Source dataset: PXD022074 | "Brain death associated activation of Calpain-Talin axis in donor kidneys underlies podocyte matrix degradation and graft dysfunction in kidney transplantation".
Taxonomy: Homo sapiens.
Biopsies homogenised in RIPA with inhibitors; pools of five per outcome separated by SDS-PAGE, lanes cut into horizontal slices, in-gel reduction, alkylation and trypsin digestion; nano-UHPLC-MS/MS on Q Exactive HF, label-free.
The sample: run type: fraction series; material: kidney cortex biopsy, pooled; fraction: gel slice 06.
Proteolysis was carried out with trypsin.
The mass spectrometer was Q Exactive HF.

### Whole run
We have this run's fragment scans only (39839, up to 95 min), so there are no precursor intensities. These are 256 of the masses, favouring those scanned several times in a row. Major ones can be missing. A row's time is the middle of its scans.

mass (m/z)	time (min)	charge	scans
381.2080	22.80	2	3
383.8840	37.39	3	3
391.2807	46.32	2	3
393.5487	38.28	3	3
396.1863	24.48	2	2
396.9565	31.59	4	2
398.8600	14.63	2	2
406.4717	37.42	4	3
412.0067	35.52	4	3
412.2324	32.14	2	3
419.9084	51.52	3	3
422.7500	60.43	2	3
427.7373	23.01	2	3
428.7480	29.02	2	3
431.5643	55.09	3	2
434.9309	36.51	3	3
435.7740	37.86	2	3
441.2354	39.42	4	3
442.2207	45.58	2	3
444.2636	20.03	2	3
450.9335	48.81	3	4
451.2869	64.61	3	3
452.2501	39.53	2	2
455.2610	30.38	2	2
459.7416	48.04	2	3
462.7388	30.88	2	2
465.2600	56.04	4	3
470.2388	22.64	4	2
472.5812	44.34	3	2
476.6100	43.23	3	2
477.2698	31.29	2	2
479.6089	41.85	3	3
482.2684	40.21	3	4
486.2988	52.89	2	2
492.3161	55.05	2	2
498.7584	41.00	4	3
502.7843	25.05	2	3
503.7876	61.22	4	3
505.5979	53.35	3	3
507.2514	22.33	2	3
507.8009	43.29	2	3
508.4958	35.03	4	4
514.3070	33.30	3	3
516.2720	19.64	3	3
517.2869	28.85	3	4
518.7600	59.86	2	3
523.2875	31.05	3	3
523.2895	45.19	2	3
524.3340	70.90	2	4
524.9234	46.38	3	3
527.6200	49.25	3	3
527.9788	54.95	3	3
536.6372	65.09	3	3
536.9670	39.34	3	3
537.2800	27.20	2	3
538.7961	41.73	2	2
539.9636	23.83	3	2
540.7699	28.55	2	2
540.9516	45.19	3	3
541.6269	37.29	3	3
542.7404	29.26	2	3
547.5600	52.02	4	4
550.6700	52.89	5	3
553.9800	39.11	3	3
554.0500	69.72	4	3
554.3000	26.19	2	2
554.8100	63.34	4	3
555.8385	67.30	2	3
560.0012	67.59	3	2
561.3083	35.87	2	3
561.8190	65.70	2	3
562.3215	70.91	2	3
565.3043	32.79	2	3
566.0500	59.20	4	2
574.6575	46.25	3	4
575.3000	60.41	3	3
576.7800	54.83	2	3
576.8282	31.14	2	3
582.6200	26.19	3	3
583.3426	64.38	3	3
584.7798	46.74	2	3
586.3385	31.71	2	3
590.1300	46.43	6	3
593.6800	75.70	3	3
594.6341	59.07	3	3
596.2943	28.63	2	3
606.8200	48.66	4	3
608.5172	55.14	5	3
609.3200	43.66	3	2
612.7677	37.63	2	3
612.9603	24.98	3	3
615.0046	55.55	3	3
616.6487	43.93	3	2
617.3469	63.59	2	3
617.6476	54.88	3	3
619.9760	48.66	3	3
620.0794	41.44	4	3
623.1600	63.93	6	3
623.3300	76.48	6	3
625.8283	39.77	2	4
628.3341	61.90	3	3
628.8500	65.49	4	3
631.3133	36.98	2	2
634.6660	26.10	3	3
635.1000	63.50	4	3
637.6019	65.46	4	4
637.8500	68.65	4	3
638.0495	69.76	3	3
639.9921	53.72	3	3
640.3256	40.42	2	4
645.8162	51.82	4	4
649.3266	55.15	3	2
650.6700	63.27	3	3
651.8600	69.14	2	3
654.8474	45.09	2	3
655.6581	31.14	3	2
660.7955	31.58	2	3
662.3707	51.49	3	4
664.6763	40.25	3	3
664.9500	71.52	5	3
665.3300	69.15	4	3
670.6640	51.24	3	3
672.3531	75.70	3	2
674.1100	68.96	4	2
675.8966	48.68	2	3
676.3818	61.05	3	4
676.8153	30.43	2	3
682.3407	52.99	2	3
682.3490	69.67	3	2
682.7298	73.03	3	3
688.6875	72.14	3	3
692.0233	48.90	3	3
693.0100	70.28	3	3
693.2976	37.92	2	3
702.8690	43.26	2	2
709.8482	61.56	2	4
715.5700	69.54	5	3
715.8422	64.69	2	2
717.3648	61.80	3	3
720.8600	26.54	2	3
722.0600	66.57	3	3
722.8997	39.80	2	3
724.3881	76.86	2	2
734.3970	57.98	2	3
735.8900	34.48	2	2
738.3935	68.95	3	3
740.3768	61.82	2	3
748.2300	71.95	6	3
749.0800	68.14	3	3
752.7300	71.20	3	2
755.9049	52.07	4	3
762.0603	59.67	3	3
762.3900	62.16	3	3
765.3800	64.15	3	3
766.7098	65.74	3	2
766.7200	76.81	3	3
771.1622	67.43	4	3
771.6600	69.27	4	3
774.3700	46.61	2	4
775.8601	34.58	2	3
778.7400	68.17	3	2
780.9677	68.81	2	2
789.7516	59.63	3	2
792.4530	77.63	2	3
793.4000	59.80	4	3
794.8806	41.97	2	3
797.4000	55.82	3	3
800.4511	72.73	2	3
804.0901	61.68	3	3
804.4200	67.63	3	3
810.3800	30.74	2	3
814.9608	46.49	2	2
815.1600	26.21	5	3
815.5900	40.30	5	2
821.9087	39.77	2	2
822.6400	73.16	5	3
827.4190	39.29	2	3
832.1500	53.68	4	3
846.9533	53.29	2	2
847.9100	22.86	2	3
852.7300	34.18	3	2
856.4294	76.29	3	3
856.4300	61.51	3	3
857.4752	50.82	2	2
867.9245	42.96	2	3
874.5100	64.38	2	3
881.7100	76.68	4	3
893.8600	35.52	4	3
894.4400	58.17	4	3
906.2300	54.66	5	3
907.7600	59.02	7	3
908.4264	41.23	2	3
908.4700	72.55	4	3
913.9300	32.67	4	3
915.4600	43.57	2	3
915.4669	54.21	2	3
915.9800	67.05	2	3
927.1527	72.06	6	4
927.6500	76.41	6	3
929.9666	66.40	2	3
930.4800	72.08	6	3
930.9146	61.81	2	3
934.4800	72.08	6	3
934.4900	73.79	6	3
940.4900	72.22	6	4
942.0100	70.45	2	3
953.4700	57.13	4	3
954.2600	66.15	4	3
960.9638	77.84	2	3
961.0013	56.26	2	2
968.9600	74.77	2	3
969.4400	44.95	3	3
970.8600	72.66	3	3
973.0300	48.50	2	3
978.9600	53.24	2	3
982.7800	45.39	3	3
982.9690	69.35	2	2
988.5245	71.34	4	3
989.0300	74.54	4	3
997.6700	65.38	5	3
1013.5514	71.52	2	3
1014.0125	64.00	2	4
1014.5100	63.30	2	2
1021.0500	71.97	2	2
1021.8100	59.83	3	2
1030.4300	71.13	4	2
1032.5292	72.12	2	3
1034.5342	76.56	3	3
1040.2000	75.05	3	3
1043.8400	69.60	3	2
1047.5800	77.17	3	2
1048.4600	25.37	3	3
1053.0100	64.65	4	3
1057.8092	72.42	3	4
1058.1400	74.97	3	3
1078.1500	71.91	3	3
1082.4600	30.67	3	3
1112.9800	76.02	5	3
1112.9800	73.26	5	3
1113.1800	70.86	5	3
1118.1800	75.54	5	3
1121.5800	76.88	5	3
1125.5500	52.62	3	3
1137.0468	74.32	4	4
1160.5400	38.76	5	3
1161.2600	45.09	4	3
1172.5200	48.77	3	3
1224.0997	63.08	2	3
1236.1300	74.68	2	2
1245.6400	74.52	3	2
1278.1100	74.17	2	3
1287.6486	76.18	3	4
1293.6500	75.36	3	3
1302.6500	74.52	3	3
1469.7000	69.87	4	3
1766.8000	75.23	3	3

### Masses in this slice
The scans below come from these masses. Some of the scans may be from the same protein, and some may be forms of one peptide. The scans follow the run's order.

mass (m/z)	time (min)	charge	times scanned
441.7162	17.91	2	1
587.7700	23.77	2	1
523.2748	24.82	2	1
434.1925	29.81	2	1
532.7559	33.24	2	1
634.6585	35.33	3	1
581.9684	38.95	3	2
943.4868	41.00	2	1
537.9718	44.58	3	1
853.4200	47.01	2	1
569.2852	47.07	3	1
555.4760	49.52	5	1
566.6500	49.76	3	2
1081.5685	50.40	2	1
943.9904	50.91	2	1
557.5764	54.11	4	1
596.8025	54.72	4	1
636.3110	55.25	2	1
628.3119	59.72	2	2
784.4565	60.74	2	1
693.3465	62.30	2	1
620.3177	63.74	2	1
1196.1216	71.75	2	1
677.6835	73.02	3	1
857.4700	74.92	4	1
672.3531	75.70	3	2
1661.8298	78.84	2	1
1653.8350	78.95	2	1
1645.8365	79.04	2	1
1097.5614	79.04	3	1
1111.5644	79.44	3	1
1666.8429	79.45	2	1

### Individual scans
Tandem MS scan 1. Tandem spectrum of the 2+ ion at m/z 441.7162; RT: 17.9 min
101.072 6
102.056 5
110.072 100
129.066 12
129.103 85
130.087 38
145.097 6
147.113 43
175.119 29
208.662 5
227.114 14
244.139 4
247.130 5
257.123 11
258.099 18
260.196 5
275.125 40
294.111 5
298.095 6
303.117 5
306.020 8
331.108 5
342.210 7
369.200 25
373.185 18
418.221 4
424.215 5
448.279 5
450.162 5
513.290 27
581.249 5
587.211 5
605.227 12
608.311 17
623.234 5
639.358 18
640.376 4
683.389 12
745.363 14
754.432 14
Ions assigned: 147.113: y1 +K, 260.196: y2 +L, 448.279: y4 +ST, 608.311: y5 +C[+57.0215], 745.363: y6 +H, 373.185: y6²⁺, 275.125: b2 +HH, 623.234: b5 +C[+57.0215]ST, 129.103: y1-H2O, 130.087: y1-NH3, 605.227: b5-H2O, 303.117: b5-H2O²⁺, 247.130: a2, 298.095: internal HC[+57.0215], 110.072: imm(H)
Putative peptide: HHC[+57.0215]STLK
ID confidence: 99%
From: Aldehyde oxidase (AOX1, Q06278)

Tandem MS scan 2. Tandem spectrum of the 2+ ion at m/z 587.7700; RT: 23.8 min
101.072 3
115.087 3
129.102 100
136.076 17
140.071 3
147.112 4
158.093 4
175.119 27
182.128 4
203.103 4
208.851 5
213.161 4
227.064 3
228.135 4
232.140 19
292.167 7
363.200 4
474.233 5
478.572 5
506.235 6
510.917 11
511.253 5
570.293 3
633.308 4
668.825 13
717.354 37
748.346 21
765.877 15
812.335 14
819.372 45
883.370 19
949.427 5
Ions assigned: 175.119: y1 +R, 232.140: y2 +G, 812.335: y7, 883.370: y8 +A, 506.235: y9²⁺ +K, 292.167: b2 +YK, 363.200: b3 +A, 158.093: y1-NH3, 819.372: y8-CH4SO, 136.076: imm(Y)
Putative peptide: YKAGFM[+15.9949]NDGR
ID confidence: 99%
From: Aldehyde oxidase (AOX1, Q06278)

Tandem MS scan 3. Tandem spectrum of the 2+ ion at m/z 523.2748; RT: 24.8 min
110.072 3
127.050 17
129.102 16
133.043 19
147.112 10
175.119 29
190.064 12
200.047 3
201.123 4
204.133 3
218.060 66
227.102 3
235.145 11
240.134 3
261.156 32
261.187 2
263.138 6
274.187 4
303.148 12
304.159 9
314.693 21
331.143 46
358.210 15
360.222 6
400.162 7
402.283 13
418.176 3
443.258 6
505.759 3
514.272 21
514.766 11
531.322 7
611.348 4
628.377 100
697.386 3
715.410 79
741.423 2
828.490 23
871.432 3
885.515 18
Ions assigned: 175.119: y1 +R, 274.187: y2 +V, 402.283: y3 +K, 531.322: y4 +E, 628.377: y5 +P, 314.693: y5²⁺, 715.410: y6 +S, 358.210: y6²⁺, 828.490: y7 +L, 885.515: y8 +G, 443.258: y8²⁺, 218.060: b2 +C[+57.0215]G, 331.143: b3 +L, 418.176: b4 +S, 871.432: b8, 611.348: y5-NH3, 200.047: b2-H2O, 400.162: b4-H2O, 133.043: a1, 190.064: a2, 303.148: a3, 514.272: precursor-H2O²⁺, 514.766: precursor-NH3²⁺, 201.123: internal LS, 227.102: internal PE
Putative peptide: C[+57.0215]GLSPEKVR
ID confidence: 99%
From: Aldehyde oxidase (AOX1, Q06278)

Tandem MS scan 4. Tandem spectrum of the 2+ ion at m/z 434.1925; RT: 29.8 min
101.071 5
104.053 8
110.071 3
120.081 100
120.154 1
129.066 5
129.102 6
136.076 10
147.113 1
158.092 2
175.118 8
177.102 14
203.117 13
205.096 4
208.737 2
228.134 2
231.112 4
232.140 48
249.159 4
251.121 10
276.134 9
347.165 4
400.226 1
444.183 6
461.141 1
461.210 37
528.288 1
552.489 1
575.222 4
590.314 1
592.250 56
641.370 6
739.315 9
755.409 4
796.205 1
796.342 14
Ions assigned: 175.118: y1 +R, 232.140: y2 +G, 347.165: y3 +D, 461.210: y4 +N, 231.112: y4²⁺, 592.250: y5 +M, 739.315: y6 +F, 796.342: y7 +G, 129.066: b2 +AG, 276.134: b3 +F, 158.092: y1-NH3, 444.183: y4-NH3, 575.222: y5-NH3, 101.071: a2, 177.102: internal GF-CO, 205.096: internal GF, 104.053: imm(M), 120.081: imm(F)
Putative peptide: AGFMNDGR
ID confidence: 99%
From: Aldehyde oxidase (AOX1, Q06278)

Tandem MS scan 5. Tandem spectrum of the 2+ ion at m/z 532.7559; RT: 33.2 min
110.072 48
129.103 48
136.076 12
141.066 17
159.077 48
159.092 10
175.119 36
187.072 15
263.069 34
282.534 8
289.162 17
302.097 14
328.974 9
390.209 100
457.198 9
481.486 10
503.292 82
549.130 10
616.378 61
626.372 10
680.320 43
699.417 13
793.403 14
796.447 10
Ions assigned: 175.119: y1 +R, 289.162: y3 +GG, 390.209: y4 +T, 503.292: y5 +I, 616.378: y6 +L, 187.072: b2 +GE, 302.097: b3 +D, 699.417: y7-CH4SO, 159.077: a2, 263.069: internal DM[+15.9949]
Putative peptide: GEDM[+15.9949]LITGGR
ID confidence: 99%
From: Aldehyde oxidase (AOX1, Q06278)

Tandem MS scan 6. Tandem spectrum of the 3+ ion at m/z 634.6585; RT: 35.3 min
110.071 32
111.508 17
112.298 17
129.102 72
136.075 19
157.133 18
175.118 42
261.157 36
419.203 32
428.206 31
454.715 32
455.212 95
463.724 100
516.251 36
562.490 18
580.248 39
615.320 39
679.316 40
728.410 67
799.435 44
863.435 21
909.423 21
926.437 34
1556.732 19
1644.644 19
Ions assigned: 175.118: y1 +R, 580.248: y5, 679.316: y6 +V, 863.435: y8 +AI, 428.206: b7²⁺, 926.437: b8 +A, 463.724: b8²⁺, 516.251: y5-CH4SO, 615.320: y6-CH4SO, 799.435: y8-CH4SO, 419.203: b7-H2O²⁺, 454.715: b8-H2O²⁺, 455.212: b8-NH3²⁺
Putative peptide: QAQRQENALAIVNSGM[+15.9949]R
ID confidence: 90%
From: Aldehyde oxidase (AOX1, Q06278)

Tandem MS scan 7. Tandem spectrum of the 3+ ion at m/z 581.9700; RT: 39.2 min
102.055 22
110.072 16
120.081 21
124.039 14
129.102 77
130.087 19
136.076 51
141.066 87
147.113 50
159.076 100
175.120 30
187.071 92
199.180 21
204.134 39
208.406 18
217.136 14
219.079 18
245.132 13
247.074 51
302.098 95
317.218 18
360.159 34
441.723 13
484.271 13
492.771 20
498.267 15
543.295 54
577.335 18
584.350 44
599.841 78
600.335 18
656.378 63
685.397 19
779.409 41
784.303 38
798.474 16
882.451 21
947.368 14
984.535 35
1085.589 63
Ions assigned: 147.113: y1 +K, 204.134: y2 +G, 317.218: y3 +L, 577.335: y5 +PY, 984.535: y9, 492.771: y9²⁺, 1085.589: y10 +T, 543.295: y10²⁺, 599.841: y11²⁺ +I, 656.378: y12²⁺ +L, 779.409: y14²⁺ +DM, 187.071: b2 +GE, 302.098: b3 +D, 129.102: y1-H2O, 130.087: y1-NH3, 159.076: a2, 217.136: internal ML-CO, 219.079: internal DM-CO, 245.132: internal ML, 247.074: internal DM, 360.159: internal DML, 102.055: imm(E), 110.072: imm(H), 136.076: imm(Y)
Putative peptide: GEDMLITGGRHPYLGK
ID confidence: 90%
From: Aldehyde oxidase (AOX1, Q06278)

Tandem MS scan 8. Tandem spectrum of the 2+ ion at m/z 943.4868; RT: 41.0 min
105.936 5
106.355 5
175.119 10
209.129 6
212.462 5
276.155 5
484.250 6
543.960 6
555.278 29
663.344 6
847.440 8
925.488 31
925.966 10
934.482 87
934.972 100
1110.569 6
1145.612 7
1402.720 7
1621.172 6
Ions assigned: 175.119: y1 +R, 847.440: y8, 1145.612: y11 +NAL, 1402.720: y13 +QE, 1110.569: b10, 934.482: precursor-H2O²⁺, 934.972: precursor-NH3²⁺
Putative peptide: QAQRQENALAIVNSGMR
ID confidence: 90%
From: Aldehyde oxidase (AOX1, Q06278)

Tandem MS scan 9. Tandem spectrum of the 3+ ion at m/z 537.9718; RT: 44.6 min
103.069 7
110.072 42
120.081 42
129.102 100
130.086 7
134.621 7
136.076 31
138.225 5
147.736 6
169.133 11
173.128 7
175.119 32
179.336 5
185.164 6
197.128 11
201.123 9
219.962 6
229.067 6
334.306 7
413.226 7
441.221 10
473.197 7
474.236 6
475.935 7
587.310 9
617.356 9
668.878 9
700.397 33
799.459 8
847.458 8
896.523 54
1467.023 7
Ions assigned: 175.119: y1 +R, 474.236: y4 +SPD, 587.310: y5 +I, 700.397: y6 +I, 799.459: y7 +V, 896.523: y8 +P, 668.878: y12²⁺, 169.133: internal PV-CO, 173.128: internal IS-CO, 197.128: internal PV, 201.123: internal IS, 441.221: internal GVFH, 110.072: imm(H), 120.081: imm(F)
Putative peptide: FKGVFHPVIISPDR
ID confidence: 99%
From: Aldehyde oxidase (AOX1, Q06278)

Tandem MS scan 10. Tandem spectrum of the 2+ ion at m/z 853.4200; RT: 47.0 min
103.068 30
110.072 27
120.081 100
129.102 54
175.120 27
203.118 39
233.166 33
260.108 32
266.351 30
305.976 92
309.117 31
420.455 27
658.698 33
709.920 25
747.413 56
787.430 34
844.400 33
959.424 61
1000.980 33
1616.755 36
Ions assigned: 175.120: y1 +R, 747.413: y7, 260.108: b2 +C[+57.0215]V, 844.400: b7, 959.424: b8 +D
Putative peptide: C[+57.0215]VLERGEDMLITGGR
ID confidence: 90%
From: Aldehyde oxidase (AOX1, Q06278)

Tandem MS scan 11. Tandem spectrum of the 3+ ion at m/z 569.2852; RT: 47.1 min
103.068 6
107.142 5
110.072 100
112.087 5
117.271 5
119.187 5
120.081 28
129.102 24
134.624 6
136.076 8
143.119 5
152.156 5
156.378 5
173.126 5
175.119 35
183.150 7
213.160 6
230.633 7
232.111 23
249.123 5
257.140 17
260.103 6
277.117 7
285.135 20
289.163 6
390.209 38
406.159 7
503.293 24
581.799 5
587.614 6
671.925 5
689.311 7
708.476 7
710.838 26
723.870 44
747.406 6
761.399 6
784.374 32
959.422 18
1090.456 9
Same neutral mass as scan 10, in a different charge state and at about the same time. Shared peaks include scan 10's b2, b8, y1 and y7.
Ions assigned: 175.119: y1 +R, 289.163: y3 +GG, 390.209: y4 +T, 503.293: y5 +I, 747.406: y7 +ML, 723.870: y13²⁺, 260.103: b2 +C[+57.0215]V, 959.422: b8, 1090.456: b9 +M, 232.111: a2, 112.087: imm(R-NH3)
Putative peptide: C[+57.0215]VLERGEDMLITGGR
ID confidence: 99%
From: Aldehyde oxidase (AOX1, Q06278)

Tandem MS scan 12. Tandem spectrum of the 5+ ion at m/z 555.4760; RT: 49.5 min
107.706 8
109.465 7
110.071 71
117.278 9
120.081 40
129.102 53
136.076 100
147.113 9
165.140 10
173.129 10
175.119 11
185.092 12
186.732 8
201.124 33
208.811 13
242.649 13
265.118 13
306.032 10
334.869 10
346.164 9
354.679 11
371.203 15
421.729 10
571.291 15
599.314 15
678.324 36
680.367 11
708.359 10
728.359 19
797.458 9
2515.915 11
Ions assigned: 147.113: y1 +K, 371.203: y3 +HS, 242.649: y4²⁺ +L, 599.314: y5 +D, 728.359: y6 +E, 571.291: b5, 708.359: b6 +H, 354.679: b6²⁺, 129.102: y1-H2O, 346.164: b6-NH3²⁺, 173.129: internal SL-CO, 185.092: internal PS, 201.124: internal SL, 110.071: imm(H), 136.076: imm(Y)
Putative peptide: KMDPVHYPSLADKYESALEDLHSK
ID confidence: 90%
From: Aldehyde oxidase (AOX1, Q06278)

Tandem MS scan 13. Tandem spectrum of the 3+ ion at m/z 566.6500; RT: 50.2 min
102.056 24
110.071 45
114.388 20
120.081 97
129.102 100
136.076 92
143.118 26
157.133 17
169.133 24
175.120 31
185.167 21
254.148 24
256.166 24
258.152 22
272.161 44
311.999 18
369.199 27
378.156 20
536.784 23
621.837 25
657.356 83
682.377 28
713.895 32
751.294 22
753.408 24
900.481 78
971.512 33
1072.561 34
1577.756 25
Ions assigned: 175.120: y1 +R, 369.199: y3 +HG, 682.377: y6 +ANK, 753.408: y7 +A, 900.481: y8 +F, 971.512: y9 +A, 1072.561: y10 +T, 536.784: y10²⁺, 621.837: y12²⁺ +AV, 657.356: y13²⁺ +A, 713.895: y14²⁺ +I, 272.161: b3 +TGI, 254.148: b3-H2O, 256.166: internal IAA, 110.071: imm(H), 120.081: imm(F)
Putative peptide: TGIIAAVTAFAANKHGR
ID confidence: 90%
From: Aldehyde oxidase (AOX1, Q06278)

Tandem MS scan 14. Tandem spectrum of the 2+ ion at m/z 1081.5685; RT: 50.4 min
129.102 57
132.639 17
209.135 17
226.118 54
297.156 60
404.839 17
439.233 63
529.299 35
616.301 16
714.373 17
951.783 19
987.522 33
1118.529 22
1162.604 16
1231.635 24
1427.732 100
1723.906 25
Ions assigned: 529.299: y5, 987.522: y10, 1118.529: y11 +M, 1231.635: y12 +I, 1427.732: y14 +PV, 714.373: y14²⁺, 1723.906: y17 +PQA, 439.233: b3 +FKY, 129.102: y1-H2O, 226.118: internal PQ, 297.156: internal PQA
Putative peptide: FKYPQAPVIMGNTSVGPEVK
ID confidence: 90%
From: Aldehyde oxidase (AOX1, Q06278)

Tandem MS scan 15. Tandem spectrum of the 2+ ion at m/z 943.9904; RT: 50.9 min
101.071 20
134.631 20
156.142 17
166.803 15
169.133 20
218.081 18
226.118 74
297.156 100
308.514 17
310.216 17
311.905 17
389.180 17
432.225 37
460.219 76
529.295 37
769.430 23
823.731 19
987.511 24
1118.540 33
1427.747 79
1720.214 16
Compared with scan 14, the neutral mass is about 275.16 Da lighter. Shared peaks include scan 14's y5, y10, y11 and y14.
Ions assigned: 529.295: y5, 987.511: y10, 1118.540: y11 +M, 1427.747: y14 +PVI, 389.180: b3 +YPQ, 460.219: b4 +A, 769.430: b7 +PVI, 432.225: a4, 226.118: internal PQ, 297.156: internal PQA, 101.071: imm(Q)
Putative peptide: YPQAPVIMGNTSVGPEVK
ID confidence: 90%
From: Aldehyde oxidase (AOX1, Q06278)

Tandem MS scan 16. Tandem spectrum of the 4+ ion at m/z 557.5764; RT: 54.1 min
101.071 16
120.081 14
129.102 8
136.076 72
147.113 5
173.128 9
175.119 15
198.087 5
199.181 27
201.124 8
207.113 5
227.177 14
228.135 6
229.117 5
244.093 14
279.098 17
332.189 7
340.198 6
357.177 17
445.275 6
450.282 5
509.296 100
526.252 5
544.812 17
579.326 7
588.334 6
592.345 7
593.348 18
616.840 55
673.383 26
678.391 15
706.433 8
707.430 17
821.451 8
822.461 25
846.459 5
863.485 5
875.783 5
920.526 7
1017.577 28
Ions assigned: 175.119: y1 +R, 450.282: y3 +FK, 579.326: y4 +E, 678.391: y5 +V, 920.526: y8 +GGK, 1017.577: y9 +P, 509.296: y9²⁺, 544.812: y10²⁺ +A, 588.334: y11²⁺ +S, 616.840: y12²⁺ +G, 673.383: y13²⁺ +L, 227.177: b2 +LI, 199.181: a2, 173.128: internal SL-CO, 201.124: internal SL, 228.135: internal LN, 229.117: internal EV, 244.093: internal NE, 340.198: internal PGGK, 357.177: internal LNE, 120.081: imm(F)
Putative peptide: LILNEVSLLGSAPGGKVEFKR
ID confidence: 99%
From: Aldehyde oxidase (AOX1, Q06278)

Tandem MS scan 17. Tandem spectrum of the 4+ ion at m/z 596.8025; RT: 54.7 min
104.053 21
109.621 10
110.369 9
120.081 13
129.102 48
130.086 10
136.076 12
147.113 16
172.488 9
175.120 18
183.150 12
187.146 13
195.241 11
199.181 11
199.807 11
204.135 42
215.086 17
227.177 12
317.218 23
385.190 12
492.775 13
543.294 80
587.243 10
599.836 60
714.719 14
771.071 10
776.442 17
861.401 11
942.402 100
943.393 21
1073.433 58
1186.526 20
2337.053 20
Ions assigned: 147.113: y1 +K, 204.135: y2 +G, 317.218: y3 +L, 492.775: y9²⁺, 543.294: y10²⁺ +T, 599.836: y11²⁺ +I, 714.719: y19³⁺, 942.402: b8, 1073.433: b9 +M, 1186.526: b10 +L, 129.102: y1-H2O, 130.086: y1-NH3, 215.086: a2, 199.181: internal LI-CO, 227.177: internal LI, 104.053: imm(M), 136.076: imm(Y)
Putative peptide: C[+39.9949]VLERGEDMLITGGRHPYLGK
ID confidence: 35%
From: Aldehyde oxidase (AOX1, Q06278), if the peptide is right

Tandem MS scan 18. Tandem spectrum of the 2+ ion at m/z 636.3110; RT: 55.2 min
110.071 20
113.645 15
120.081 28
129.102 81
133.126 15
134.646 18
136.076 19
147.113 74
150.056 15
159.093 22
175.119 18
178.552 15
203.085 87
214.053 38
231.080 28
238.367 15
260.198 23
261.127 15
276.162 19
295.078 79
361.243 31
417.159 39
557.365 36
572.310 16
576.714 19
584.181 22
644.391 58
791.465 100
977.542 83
Ions assigned: 147.113: y1 +K, 260.198: y2 +L, 361.243: y3 +T, 557.365: y5 +PV, 644.391: y6 +S, 791.465: y7 +F, 977.542: y8 +W, 295.078: b2 +M[+15.9949]M[+15.9949], 129.102: y1-H2O, 231.080: b2-CH4SO, 417.159: b3-CH4SO, 120.081: imm(F), 159.093: imm(W)
Putative peptide: M[+15.9949]M[+15.9949]WFSPVTLK
ID confidence: 99%
From: Aldehyde oxidase (AOX1, Q06278)

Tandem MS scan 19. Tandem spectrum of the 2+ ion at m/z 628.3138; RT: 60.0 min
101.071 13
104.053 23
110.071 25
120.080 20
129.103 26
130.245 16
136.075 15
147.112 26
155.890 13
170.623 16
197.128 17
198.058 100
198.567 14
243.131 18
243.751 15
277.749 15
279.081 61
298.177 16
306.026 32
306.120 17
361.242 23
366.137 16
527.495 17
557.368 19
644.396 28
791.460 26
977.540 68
Against scan 18, the neutral mass is about 15.99 Da lighter. Recurring here: that scan's y1, y3, y5, y6, y7 and y8. Shifted by that mass: that scan's b2 to 279.081.
Ions assigned: 147.112: y1 +K, 361.242: y3 +TL, 557.368: y5 +PV, 644.396: y6 +S, 791.460: y7 +F, 977.540: y8 +W, 279.081: b2 +MM[+15.9949], 129.103: y1-H2O, 197.128: internal PV, 104.053: imm(M), 120.080: imm(F)
Putative peptide: MM[+15.9949]WFSPVTLK
ID confidence: 60%
Close rivals: M[+15.9949]MWFSPVTLK (40%)
Too few site-determining ions to place the modification firmly.
From: Aldehyde oxidase (AOX1, Q06278)

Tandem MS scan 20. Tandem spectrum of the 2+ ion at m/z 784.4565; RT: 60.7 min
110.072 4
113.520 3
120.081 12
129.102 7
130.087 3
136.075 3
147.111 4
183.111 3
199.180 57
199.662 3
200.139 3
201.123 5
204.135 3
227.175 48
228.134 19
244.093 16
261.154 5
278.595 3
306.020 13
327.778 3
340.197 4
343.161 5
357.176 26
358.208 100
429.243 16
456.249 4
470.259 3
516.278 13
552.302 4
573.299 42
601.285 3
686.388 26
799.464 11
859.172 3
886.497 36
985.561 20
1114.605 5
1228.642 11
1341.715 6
Relative to scan 16, this peptide measures about 659.38 Da lighter. Shared peaks include scan 16's b2. Shifted by that mass: that scan's y8 to 261.154 (y3 here), y9 to 358.208 (y4 here).
Ions assigned: 147.111: y1 +K, 204.135: y2 +G, 261.154: y3 +G, 358.208: y4 +P, 429.243: y5 +A, 516.278: y6 +S, 573.299: y7 +G, 686.388: y8 +L, 799.464: y9 +L, 886.497: y10 +S, 985.561: y11 +V, 1114.605: y12 +E, 1228.642: y13 +N, 1341.715: y14 +L, 227.175: b2 +LI, 129.102: y1-H2O, 130.087: y1-NH3, 340.197: y4-H2O, 199.180: a2, 183.111: internal SL-H2O, 200.139: internal LN-CO, 201.123: internal SL, 228.134: internal LN, 244.093: internal NE, 343.161: internal NEV, 357.176: internal LNE, 470.259: internal ILNE
Putative peptide: LILNEVSLLGSAPGGK
ID confidence: 99%
From: Aldehyde oxidase (AOX1, Q06278)

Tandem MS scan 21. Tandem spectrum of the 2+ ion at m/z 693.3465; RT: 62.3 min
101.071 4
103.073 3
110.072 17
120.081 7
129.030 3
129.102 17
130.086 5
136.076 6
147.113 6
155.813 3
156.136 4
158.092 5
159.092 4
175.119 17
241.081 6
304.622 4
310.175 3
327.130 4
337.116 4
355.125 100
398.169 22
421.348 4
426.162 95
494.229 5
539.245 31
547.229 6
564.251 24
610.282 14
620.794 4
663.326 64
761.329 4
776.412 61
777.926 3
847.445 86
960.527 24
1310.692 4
Compared with scan 8, the neutral mass is about 500.28 Da lighter. Shared peaks include that scan's y1 and y8. Shifted by that mass: scan 8's b10 to 610.282 (b6 here).
Ions assigned: 175.119: y1 +R, 564.251: y5, 663.326: y6 +V, 776.412: y7 +I, 847.445: y8 +A, 960.527: y9 +L, 241.081: b2 +[-17.0265]-QE, 355.125: b3 +N, 426.162: b4 +A, 539.245: b5 +L, 610.282: b6 +A, 158.092: y1-NH3, 547.229: y5-NH3, 337.116: b3-H2O, 327.130: a3, 398.169: a4, 101.071: imm(Q)
Putative peptide: [-17.0265]-QENALAIVNSGMR
ID confidence: 99%
From: Aldehyde oxidase (AOX1, Q06278)

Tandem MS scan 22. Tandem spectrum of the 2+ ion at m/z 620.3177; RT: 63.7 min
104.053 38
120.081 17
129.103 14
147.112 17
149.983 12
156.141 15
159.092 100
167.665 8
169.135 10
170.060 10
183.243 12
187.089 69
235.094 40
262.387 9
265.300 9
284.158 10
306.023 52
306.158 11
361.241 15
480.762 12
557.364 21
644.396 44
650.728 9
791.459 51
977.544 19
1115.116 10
Against scan 18, this peptide measures about 31.99 Da lighter. The peaks in common include scan 18's y1, y3, y5, y6, y7 and y8.
Ions assigned: 147.112: y1 +K, 361.241: y3 +TL, 557.364: y5 +PV, 644.396: y6 +S, 791.459: y7 +F, 977.544: y8 +W, 129.103: y1-H2O, 480.762: y8-NH3²⁺, 235.094: a2, 284.158: internal SPV, 104.053: imm(M), 120.081: imm(F), 159.092: imm(W)
Putative peptide: MMWFSPVTLK
ID confidence: 99%
From: Aldehyde oxidase (AOX1, Q06278)

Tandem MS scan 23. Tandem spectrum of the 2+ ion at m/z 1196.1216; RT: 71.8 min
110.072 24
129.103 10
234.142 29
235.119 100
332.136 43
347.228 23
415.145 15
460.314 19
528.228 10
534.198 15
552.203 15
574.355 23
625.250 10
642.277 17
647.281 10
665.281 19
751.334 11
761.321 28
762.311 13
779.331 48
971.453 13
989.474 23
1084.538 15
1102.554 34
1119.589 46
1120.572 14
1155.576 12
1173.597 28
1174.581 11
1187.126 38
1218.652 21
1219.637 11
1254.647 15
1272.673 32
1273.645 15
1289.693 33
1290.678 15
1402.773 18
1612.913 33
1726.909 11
Ions assigned: 234.142: y2 +SK, 347.228: y3 +L, 460.314: y4 +L, 574.355: y5 +N, 1119.589: y10, 1218.652: y11 +V, 1289.693: y12 +A, 1402.773: y13 +L, 1612.913: y15 +PI, 235.119: b2 +HP, 552.203: b5 +DSD, 665.281: b6 +L, 779.331: b7 +N, 989.474: b9 +PI, 1102.554: b10 +L, 1173.597: b11 +A, 1272.673: b12 +V, 129.103: y1-H2O, 332.136: b3-H2O, 534.198: b5-H2O, 647.281: b6-H2O, 761.321: b7-H2O, 762.311: b7-NH3, 971.453: b9-H2O, 1084.538: b10-H2O, 1155.576: b11-H2O, 1254.647: b12-H2O, 751.334: a7, 1187.126: precursor-H2O²⁺, 415.145: internal PDSD, 528.228: internal PDSDL, 642.277: internal PDSDLN, 110.072: imm(H)
Putative peptide: HPDSDLNPILAVGNC[+57.0215]TLNLLSK
ID confidence: 99%
From: Aldehyde oxidase (AOX1, Q06278)

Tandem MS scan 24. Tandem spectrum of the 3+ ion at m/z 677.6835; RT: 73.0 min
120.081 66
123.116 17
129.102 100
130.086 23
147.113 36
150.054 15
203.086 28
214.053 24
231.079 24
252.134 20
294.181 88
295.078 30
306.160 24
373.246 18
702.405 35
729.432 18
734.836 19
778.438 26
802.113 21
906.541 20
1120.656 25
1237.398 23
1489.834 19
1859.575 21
Compared with scan 18, the neutral mass is about 759.42 Da heavier. Shared peaks include that scan's b2 and y1. Moved by the same mass: that scan's y3 to 1120.656 (y9 here).
Ions assigned: 147.113: y1 +K, 294.181: y2 +F, 778.438: y6, 906.541: y7 +K, 1120.656: y9 +TL, 702.405: y12²⁺ +SPV, 295.078: b2 +M[+15.9949]M[+15.9949], 129.102: y1-H2O, 130.086: y1-NH3, 231.079: b2-CH4SO, 120.081: imm(F)
Putative peptide: M[+15.9949]M[+15.9949]WFSPVTLKELLEFK
ID confidence: 90%
From: Aldehyde oxidase (AOX1, Q06278)

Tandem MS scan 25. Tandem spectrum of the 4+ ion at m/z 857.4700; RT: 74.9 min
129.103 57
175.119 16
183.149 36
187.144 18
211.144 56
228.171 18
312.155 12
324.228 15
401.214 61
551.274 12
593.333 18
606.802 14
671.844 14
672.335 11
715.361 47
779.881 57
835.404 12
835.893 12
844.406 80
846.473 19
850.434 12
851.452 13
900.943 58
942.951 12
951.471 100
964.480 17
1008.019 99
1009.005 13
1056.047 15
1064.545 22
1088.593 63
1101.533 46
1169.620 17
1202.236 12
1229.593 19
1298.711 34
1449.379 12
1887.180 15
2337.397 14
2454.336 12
Ions assigned: 175.119: y1 +R, 401.214: y3 +PE, 850.434: y7, 964.480: y8 +N, 1101.533: y9 +H, 551.274: y9²⁺, 1229.593: y10 +Q, 671.844: y11²⁺ +I, 715.361: y12²⁺ +S, 779.881: y13²⁺ +E, 844.406: y14²⁺ +E, 900.943: y15²⁺ +I, 951.471: y16²⁺ +T, 1008.019: y17²⁺ +L, 672.335: y17³⁺, 1064.545: y18²⁺ +I, 1169.620: y20²⁺ +PL, 228.171: b2 +VK, 846.473: b7, 1088.593: b9 +LE, 593.333: b10²⁺ +P, 1298.711: b11 +L, 606.802: y10-NH3²⁺, 835.404: y14-H2O²⁺, 835.893: y14-NH3²⁺, 942.951: y16-NH3²⁺, 1056.047: y18-NH3²⁺, 211.144: b2-NH3, 324.228: b3-NH3
Putative peptide: VKIVYQDLEPLILTIEESIQHNSSFKPER picked at isotope +1
ID confidence: 99%
From: Aldehyde oxidase (AOX1, Q06278)

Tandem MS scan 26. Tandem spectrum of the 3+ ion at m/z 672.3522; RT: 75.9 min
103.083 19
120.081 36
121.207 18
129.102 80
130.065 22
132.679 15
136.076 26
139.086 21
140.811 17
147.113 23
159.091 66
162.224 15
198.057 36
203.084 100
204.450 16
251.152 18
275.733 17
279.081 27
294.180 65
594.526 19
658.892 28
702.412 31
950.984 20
Ions assigned: 147.113: y1 +K, 294.180: y2 +F, 658.892: y11²⁺, 702.412: y12²⁺ +S, 279.081: b2 +MM[+15.9949], 129.102: y1-H2O, 120.081: imm(F), 159.091: imm(W)
Putative peptide: MM[+15.9949]WFSPVTLKELLEFK
ID confidence: 50%
Close rivals: M[+15.9949]MWFSPVTLKELLEFK (40%)
Too few site-determining ions to place the modification firmly.
From: Aldehyde oxidase (AOX1, Q06278)

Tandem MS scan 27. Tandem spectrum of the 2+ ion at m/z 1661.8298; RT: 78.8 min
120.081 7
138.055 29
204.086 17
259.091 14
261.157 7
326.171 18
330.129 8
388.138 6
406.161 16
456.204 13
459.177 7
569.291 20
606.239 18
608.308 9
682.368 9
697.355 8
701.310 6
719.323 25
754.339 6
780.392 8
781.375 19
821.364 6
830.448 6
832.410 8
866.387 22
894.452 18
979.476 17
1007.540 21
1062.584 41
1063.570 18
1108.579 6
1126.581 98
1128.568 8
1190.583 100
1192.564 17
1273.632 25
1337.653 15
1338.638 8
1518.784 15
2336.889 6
Ions assigned: 754.339: y6, 1190.583: y10, 1337.653: y11 +F, 261.157: b2 +LF, 719.323: b6, 866.387: b7 +F, 979.476: b8 +L, 1126.581: y10-CH4SO, 701.310: b6-H2O, 326.171: internal PLD, 330.129: internal AEE, 406.161: internal EEF, 456.204: internal PTQE, 569.291: internal PTQEL, 697.355: internal PPELM[+15.9949]I, 120.081: imm(F)
Putative peptide: LFAEEEFLPLDPTQELIFPPELM[+15.9949]IM[+15.9949]AEK
ID confidence: 90%
From: Aldehyde oxidase (AOX1, Q06278)

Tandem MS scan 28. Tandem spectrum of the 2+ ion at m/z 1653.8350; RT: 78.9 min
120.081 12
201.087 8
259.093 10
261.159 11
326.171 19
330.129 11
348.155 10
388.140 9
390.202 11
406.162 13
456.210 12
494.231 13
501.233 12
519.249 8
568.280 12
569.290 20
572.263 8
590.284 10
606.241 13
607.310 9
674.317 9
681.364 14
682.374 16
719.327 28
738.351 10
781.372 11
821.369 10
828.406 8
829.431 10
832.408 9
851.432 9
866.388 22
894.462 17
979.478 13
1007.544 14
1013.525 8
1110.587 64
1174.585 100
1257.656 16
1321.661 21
Relative to scan 27, this peptide measures about 15.99 Da lighter. The peaks in common include scan 27's b2, b6, b7 and b8. Shifted by that mass: scan 27's y6 to 738.351, y10 to 1174.585, y11 to 1321.661.
Ions assigned: 494.231: y4, 607.310: y5 +I, 738.351: y6 +M, 851.432: y7 +L, 1174.585: y10 +PPE, 1321.661: y11 +F, 261.159: b2 +LF, 590.284: b5 +AEE, 719.327: b6 +E, 866.388: b7 +F, 979.478: b8 +L, 1110.587: y10-CH4SO, 1257.656: y11-CH4SO, 894.462: y15-NH3²⁺, 572.263: b5-H2O, 201.087: internal AE, 259.093: internal EE, 326.171: internal PLD, 330.129: internal AEE, 348.155: internal FAE, 390.202: internal EFL, 406.162: internal EEF, 456.210: internal PTQE, 519.249: internal EEFL, 568.280: internal PPELM, 569.290: internal PTQEL, 681.364: internal PPELMI, 682.374: internal PTQELI, 120.081: imm(F)
Putative peptide: LFAEEEFLPLDPTQELIFPPELMIM[+15.9949]AEK
ID confidence: 90%
From: Aldehyde oxidase (AOX1, Q06278)

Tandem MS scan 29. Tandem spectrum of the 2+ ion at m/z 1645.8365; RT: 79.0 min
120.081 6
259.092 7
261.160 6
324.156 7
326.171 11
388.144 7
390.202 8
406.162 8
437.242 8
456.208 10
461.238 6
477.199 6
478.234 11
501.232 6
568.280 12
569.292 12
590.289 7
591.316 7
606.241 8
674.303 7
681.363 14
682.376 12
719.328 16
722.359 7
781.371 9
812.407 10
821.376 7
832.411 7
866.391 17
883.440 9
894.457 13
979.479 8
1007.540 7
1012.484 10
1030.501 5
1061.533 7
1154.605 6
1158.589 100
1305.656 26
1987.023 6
Compared with scan 28, this peptide measures about 16.00 Da lighter. Recurring here: that scan's b2, b5, b6, b7 and b8. Shifted by that mass: that scan's y4 to 478.234, y5 to 591.316, y6 to 722.359, y10 to 1158.589, y11 to 1305.656.
Ions assigned: 478.234: y4, 591.316: y5 +I, 722.359: y6 +M, 1061.533: y9 +PEL, 1158.589: y10 +P, 1305.656: y11 +F, 1987.023: y17, 261.160: b2 +LF, 461.238: b4 +AE, 590.289: b5 +E, 719.328: b6 +E, 866.391: b7 +F, 979.479: b8 +L, 259.092: internal EE, 324.156: internal PPE, 326.171: internal PLD, 390.202: internal EFL, 406.162: internal EEF, 437.242: internal PPEL, 456.208: internal PTQE, 477.199: internal FAEE, 568.280: internal PPELM, 569.292: internal PTQEL, 681.363: internal PPELMI, 682.376: internal PTQELI, 120.081: imm(F)
Putative peptide: LFAEEEFLPLDPTQELIFPPELMIMAEK
ID confidence: 90%
From: Aldehyde oxidase (AOX1, Q06278)

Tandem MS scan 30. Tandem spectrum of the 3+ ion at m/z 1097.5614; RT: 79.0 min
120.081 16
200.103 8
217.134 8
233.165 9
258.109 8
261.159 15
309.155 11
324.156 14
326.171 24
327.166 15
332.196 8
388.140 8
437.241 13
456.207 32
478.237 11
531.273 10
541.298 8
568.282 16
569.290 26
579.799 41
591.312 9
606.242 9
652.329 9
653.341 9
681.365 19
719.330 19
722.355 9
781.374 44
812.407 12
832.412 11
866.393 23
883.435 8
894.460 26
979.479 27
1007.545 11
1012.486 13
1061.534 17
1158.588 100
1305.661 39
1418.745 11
The same neutral mass as scan 29, at another charge and at about the same time. Shared peaks include that scan's b7, b8, y4, y5, y6, y9, y10 and y11.
Ions assigned: 478.237: y4, 591.312: y5 +I, 722.355: y6 +M, 1061.534: y9 +PEL, 531.273: y9²⁺, 1158.588: y10 +P, 579.799: y10²⁺, 1305.661: y11 +F, 653.341: y11²⁺, 1418.745: y12 +I, 261.159: b2 +LF, 332.196: b3 +A, 719.330: b6 +EEE, 866.393: b7 +F, 979.479: b8 +L, 233.165: a2, 258.109: internal QE, 309.155: internal PTQ-H2O, 324.156: internal PPE, 326.171: internal PLD, 327.166: internal PTQ, 437.241: internal PPEL, 456.207: internal PTQE, 568.282: internal PPELM, 569.290: internal PTQEL, 652.329: internal PLDPTQ, 681.365: internal PPELMI, 120.081: imm(F)
Putative peptide: LFAEEEFLPLDPTQELIFPPELMIMAEK
ID confidence: 90%
From: Aldehyde oxidase (AOX1, Q06278)

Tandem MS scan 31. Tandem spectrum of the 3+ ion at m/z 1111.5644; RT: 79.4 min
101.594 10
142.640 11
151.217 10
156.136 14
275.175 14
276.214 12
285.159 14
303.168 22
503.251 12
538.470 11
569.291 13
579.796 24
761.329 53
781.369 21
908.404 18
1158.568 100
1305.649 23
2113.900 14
Ions assigned: 1158.568: y10, 579.796: y10²⁺, 1305.649: y11 +F, 303.168: b2 +[+42.0106]-LF, 503.251: b4 +AE, 761.329: b6 +EE, 908.404: b7 +F, 285.159: b2-H2O, 275.175: a2, 569.291: internal PTQEL
Putative peptide: [+42.0106]-LFAEEEFLPLDPTQELIFPPELMIMAEK
ID confidence: 40%
From: Aldehyde oxidase (AOX1, Q06278), if the peptide is right

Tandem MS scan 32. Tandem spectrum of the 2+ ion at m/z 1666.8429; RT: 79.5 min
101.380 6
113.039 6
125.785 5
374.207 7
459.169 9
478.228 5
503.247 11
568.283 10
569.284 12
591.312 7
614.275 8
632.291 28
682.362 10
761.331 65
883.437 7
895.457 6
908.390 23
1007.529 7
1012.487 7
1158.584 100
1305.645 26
Ions assigned: 478.228: y4, 591.312: y5 +I, 1158.584: y10, 1305.645: y11 +F, 374.207: b3 +[+42.0106]-LFA, 503.247: b4 +E, 632.291: b5 +E, 761.331: b6 +E, 908.390: b7 +F, 614.275: b5-H2O, 459.169: internal AEEE
Putative peptide: [+42.0106]-LFAEEEFLPLDPTQELIFPPELMIMAEK
ID confidence: 40%
From: Aldehyde oxidase (AOX1, Q06278), if the peptide is right

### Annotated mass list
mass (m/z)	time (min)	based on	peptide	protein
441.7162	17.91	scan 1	HHC[+57.0215]STLK	AOX1
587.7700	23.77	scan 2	YKAGFM[+15.9949]NDGR	AOX1
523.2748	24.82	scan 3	C[+57.0215]GLSPEKVR	AOX1
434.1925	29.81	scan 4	AGFMNDGR	AOX1
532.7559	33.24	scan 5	GEDM[+15.9949]LITGGR	AOX1
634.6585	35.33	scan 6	QAQRQENALAIVNSGM[+15.9949]R	AOX1
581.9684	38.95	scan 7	GEDMLITGGRHPYLGK	AOX1
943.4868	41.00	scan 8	QAQRQENALAIVNSGMR	AOX1
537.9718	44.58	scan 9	FKGVFHPVIISPDR	AOX1
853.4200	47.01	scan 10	C[+57.0215]VLERGEDMLITGGR	AOX1
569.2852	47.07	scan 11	C[+57.0215]VLERGEDMLITGGR	AOX1
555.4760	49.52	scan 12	KMDPVHYPSLADKYESALEDLHSK	AOX1
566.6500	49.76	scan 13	TGIIAAVTAFAANKHGR	AOX1
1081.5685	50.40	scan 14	FKYPQAPVIMGNTSVGPEVK	AOX1
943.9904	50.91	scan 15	YPQAPVIMGNTSVGPEVK	AOX1
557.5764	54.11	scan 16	LILNEVSLLGSAPGGKVEFKR	AOX1
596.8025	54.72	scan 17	C[+39.9949]VLERGEDMLITGGRHPYLGK (only a guess)	AOX1, if the peptide is right
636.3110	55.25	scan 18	M[+15.9949]M[+15.9949]WFSPVTLK	AOX1
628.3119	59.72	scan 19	MM[+15.9949]WFSPVTLK (site uncertain)	AOX1
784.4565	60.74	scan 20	LILNEVSLLGSAPGGK	AOX1
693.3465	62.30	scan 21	[-17.0265]-QENALAIVNSGMR	AOX1
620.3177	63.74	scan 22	MMWFSPVTLK	AOX1
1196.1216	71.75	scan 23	HPDSDLNPILAVGNC[+57.0215]TLNLLSK	AOX1
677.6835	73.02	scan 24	M[+15.9949]M[+15.9949]WFSPVTLKELLEFK	AOX1
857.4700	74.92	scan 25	VKIVYQDLEPLILTIEESIQHNSSFKPER picked at isotope +1	AOX1
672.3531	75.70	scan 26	MM[+15.9949]WFSPVTLKELLEFK (site uncertain)	AOX1
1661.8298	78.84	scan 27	LFAEEEFLPLDPTQELIFPPELM[+15.9949]IM[+15.9949]AEK	AOX1
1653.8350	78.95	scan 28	LFAEEEFLPLDPTQELIFPPELMIM[+15.9949]AEK	AOX1
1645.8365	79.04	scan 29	LFAEEEFLPLDPTQELIFPPELMIMAEK	AOX1
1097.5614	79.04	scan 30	LFAEEEFLPLDPTQELIFPPELMIMAEK	AOX1
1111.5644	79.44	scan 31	[+42.0106]-LFAEEEFLPLDPTQELIFPPELMIMAEK (only a guess)	AOX1, if the peptide is right
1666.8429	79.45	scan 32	[+42.0106]-LFAEEEFLPLDPTQELIFPPELMIMAEK (only a guess)	AOX1, if the peptide is right

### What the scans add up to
- Scans 1, 2, 3, 4, 5, 6, 7, 8, 9, 10, 11, 12, 13, 14, 15, 16, 18, 19, 20, 21, 22, 23, 24, 25, 26, 27, 28, 29 and 30: 21 peptides of Aldehyde oxidase (AOX1, Q06278). These scans cover residues 201-228, 241-290, 363-384, 430-446, 496-516, 536-566, 693-721, 814-830, 834-864 and 943-951 of its 1338 residues. Scans 17, 31 and 32 may belong here too.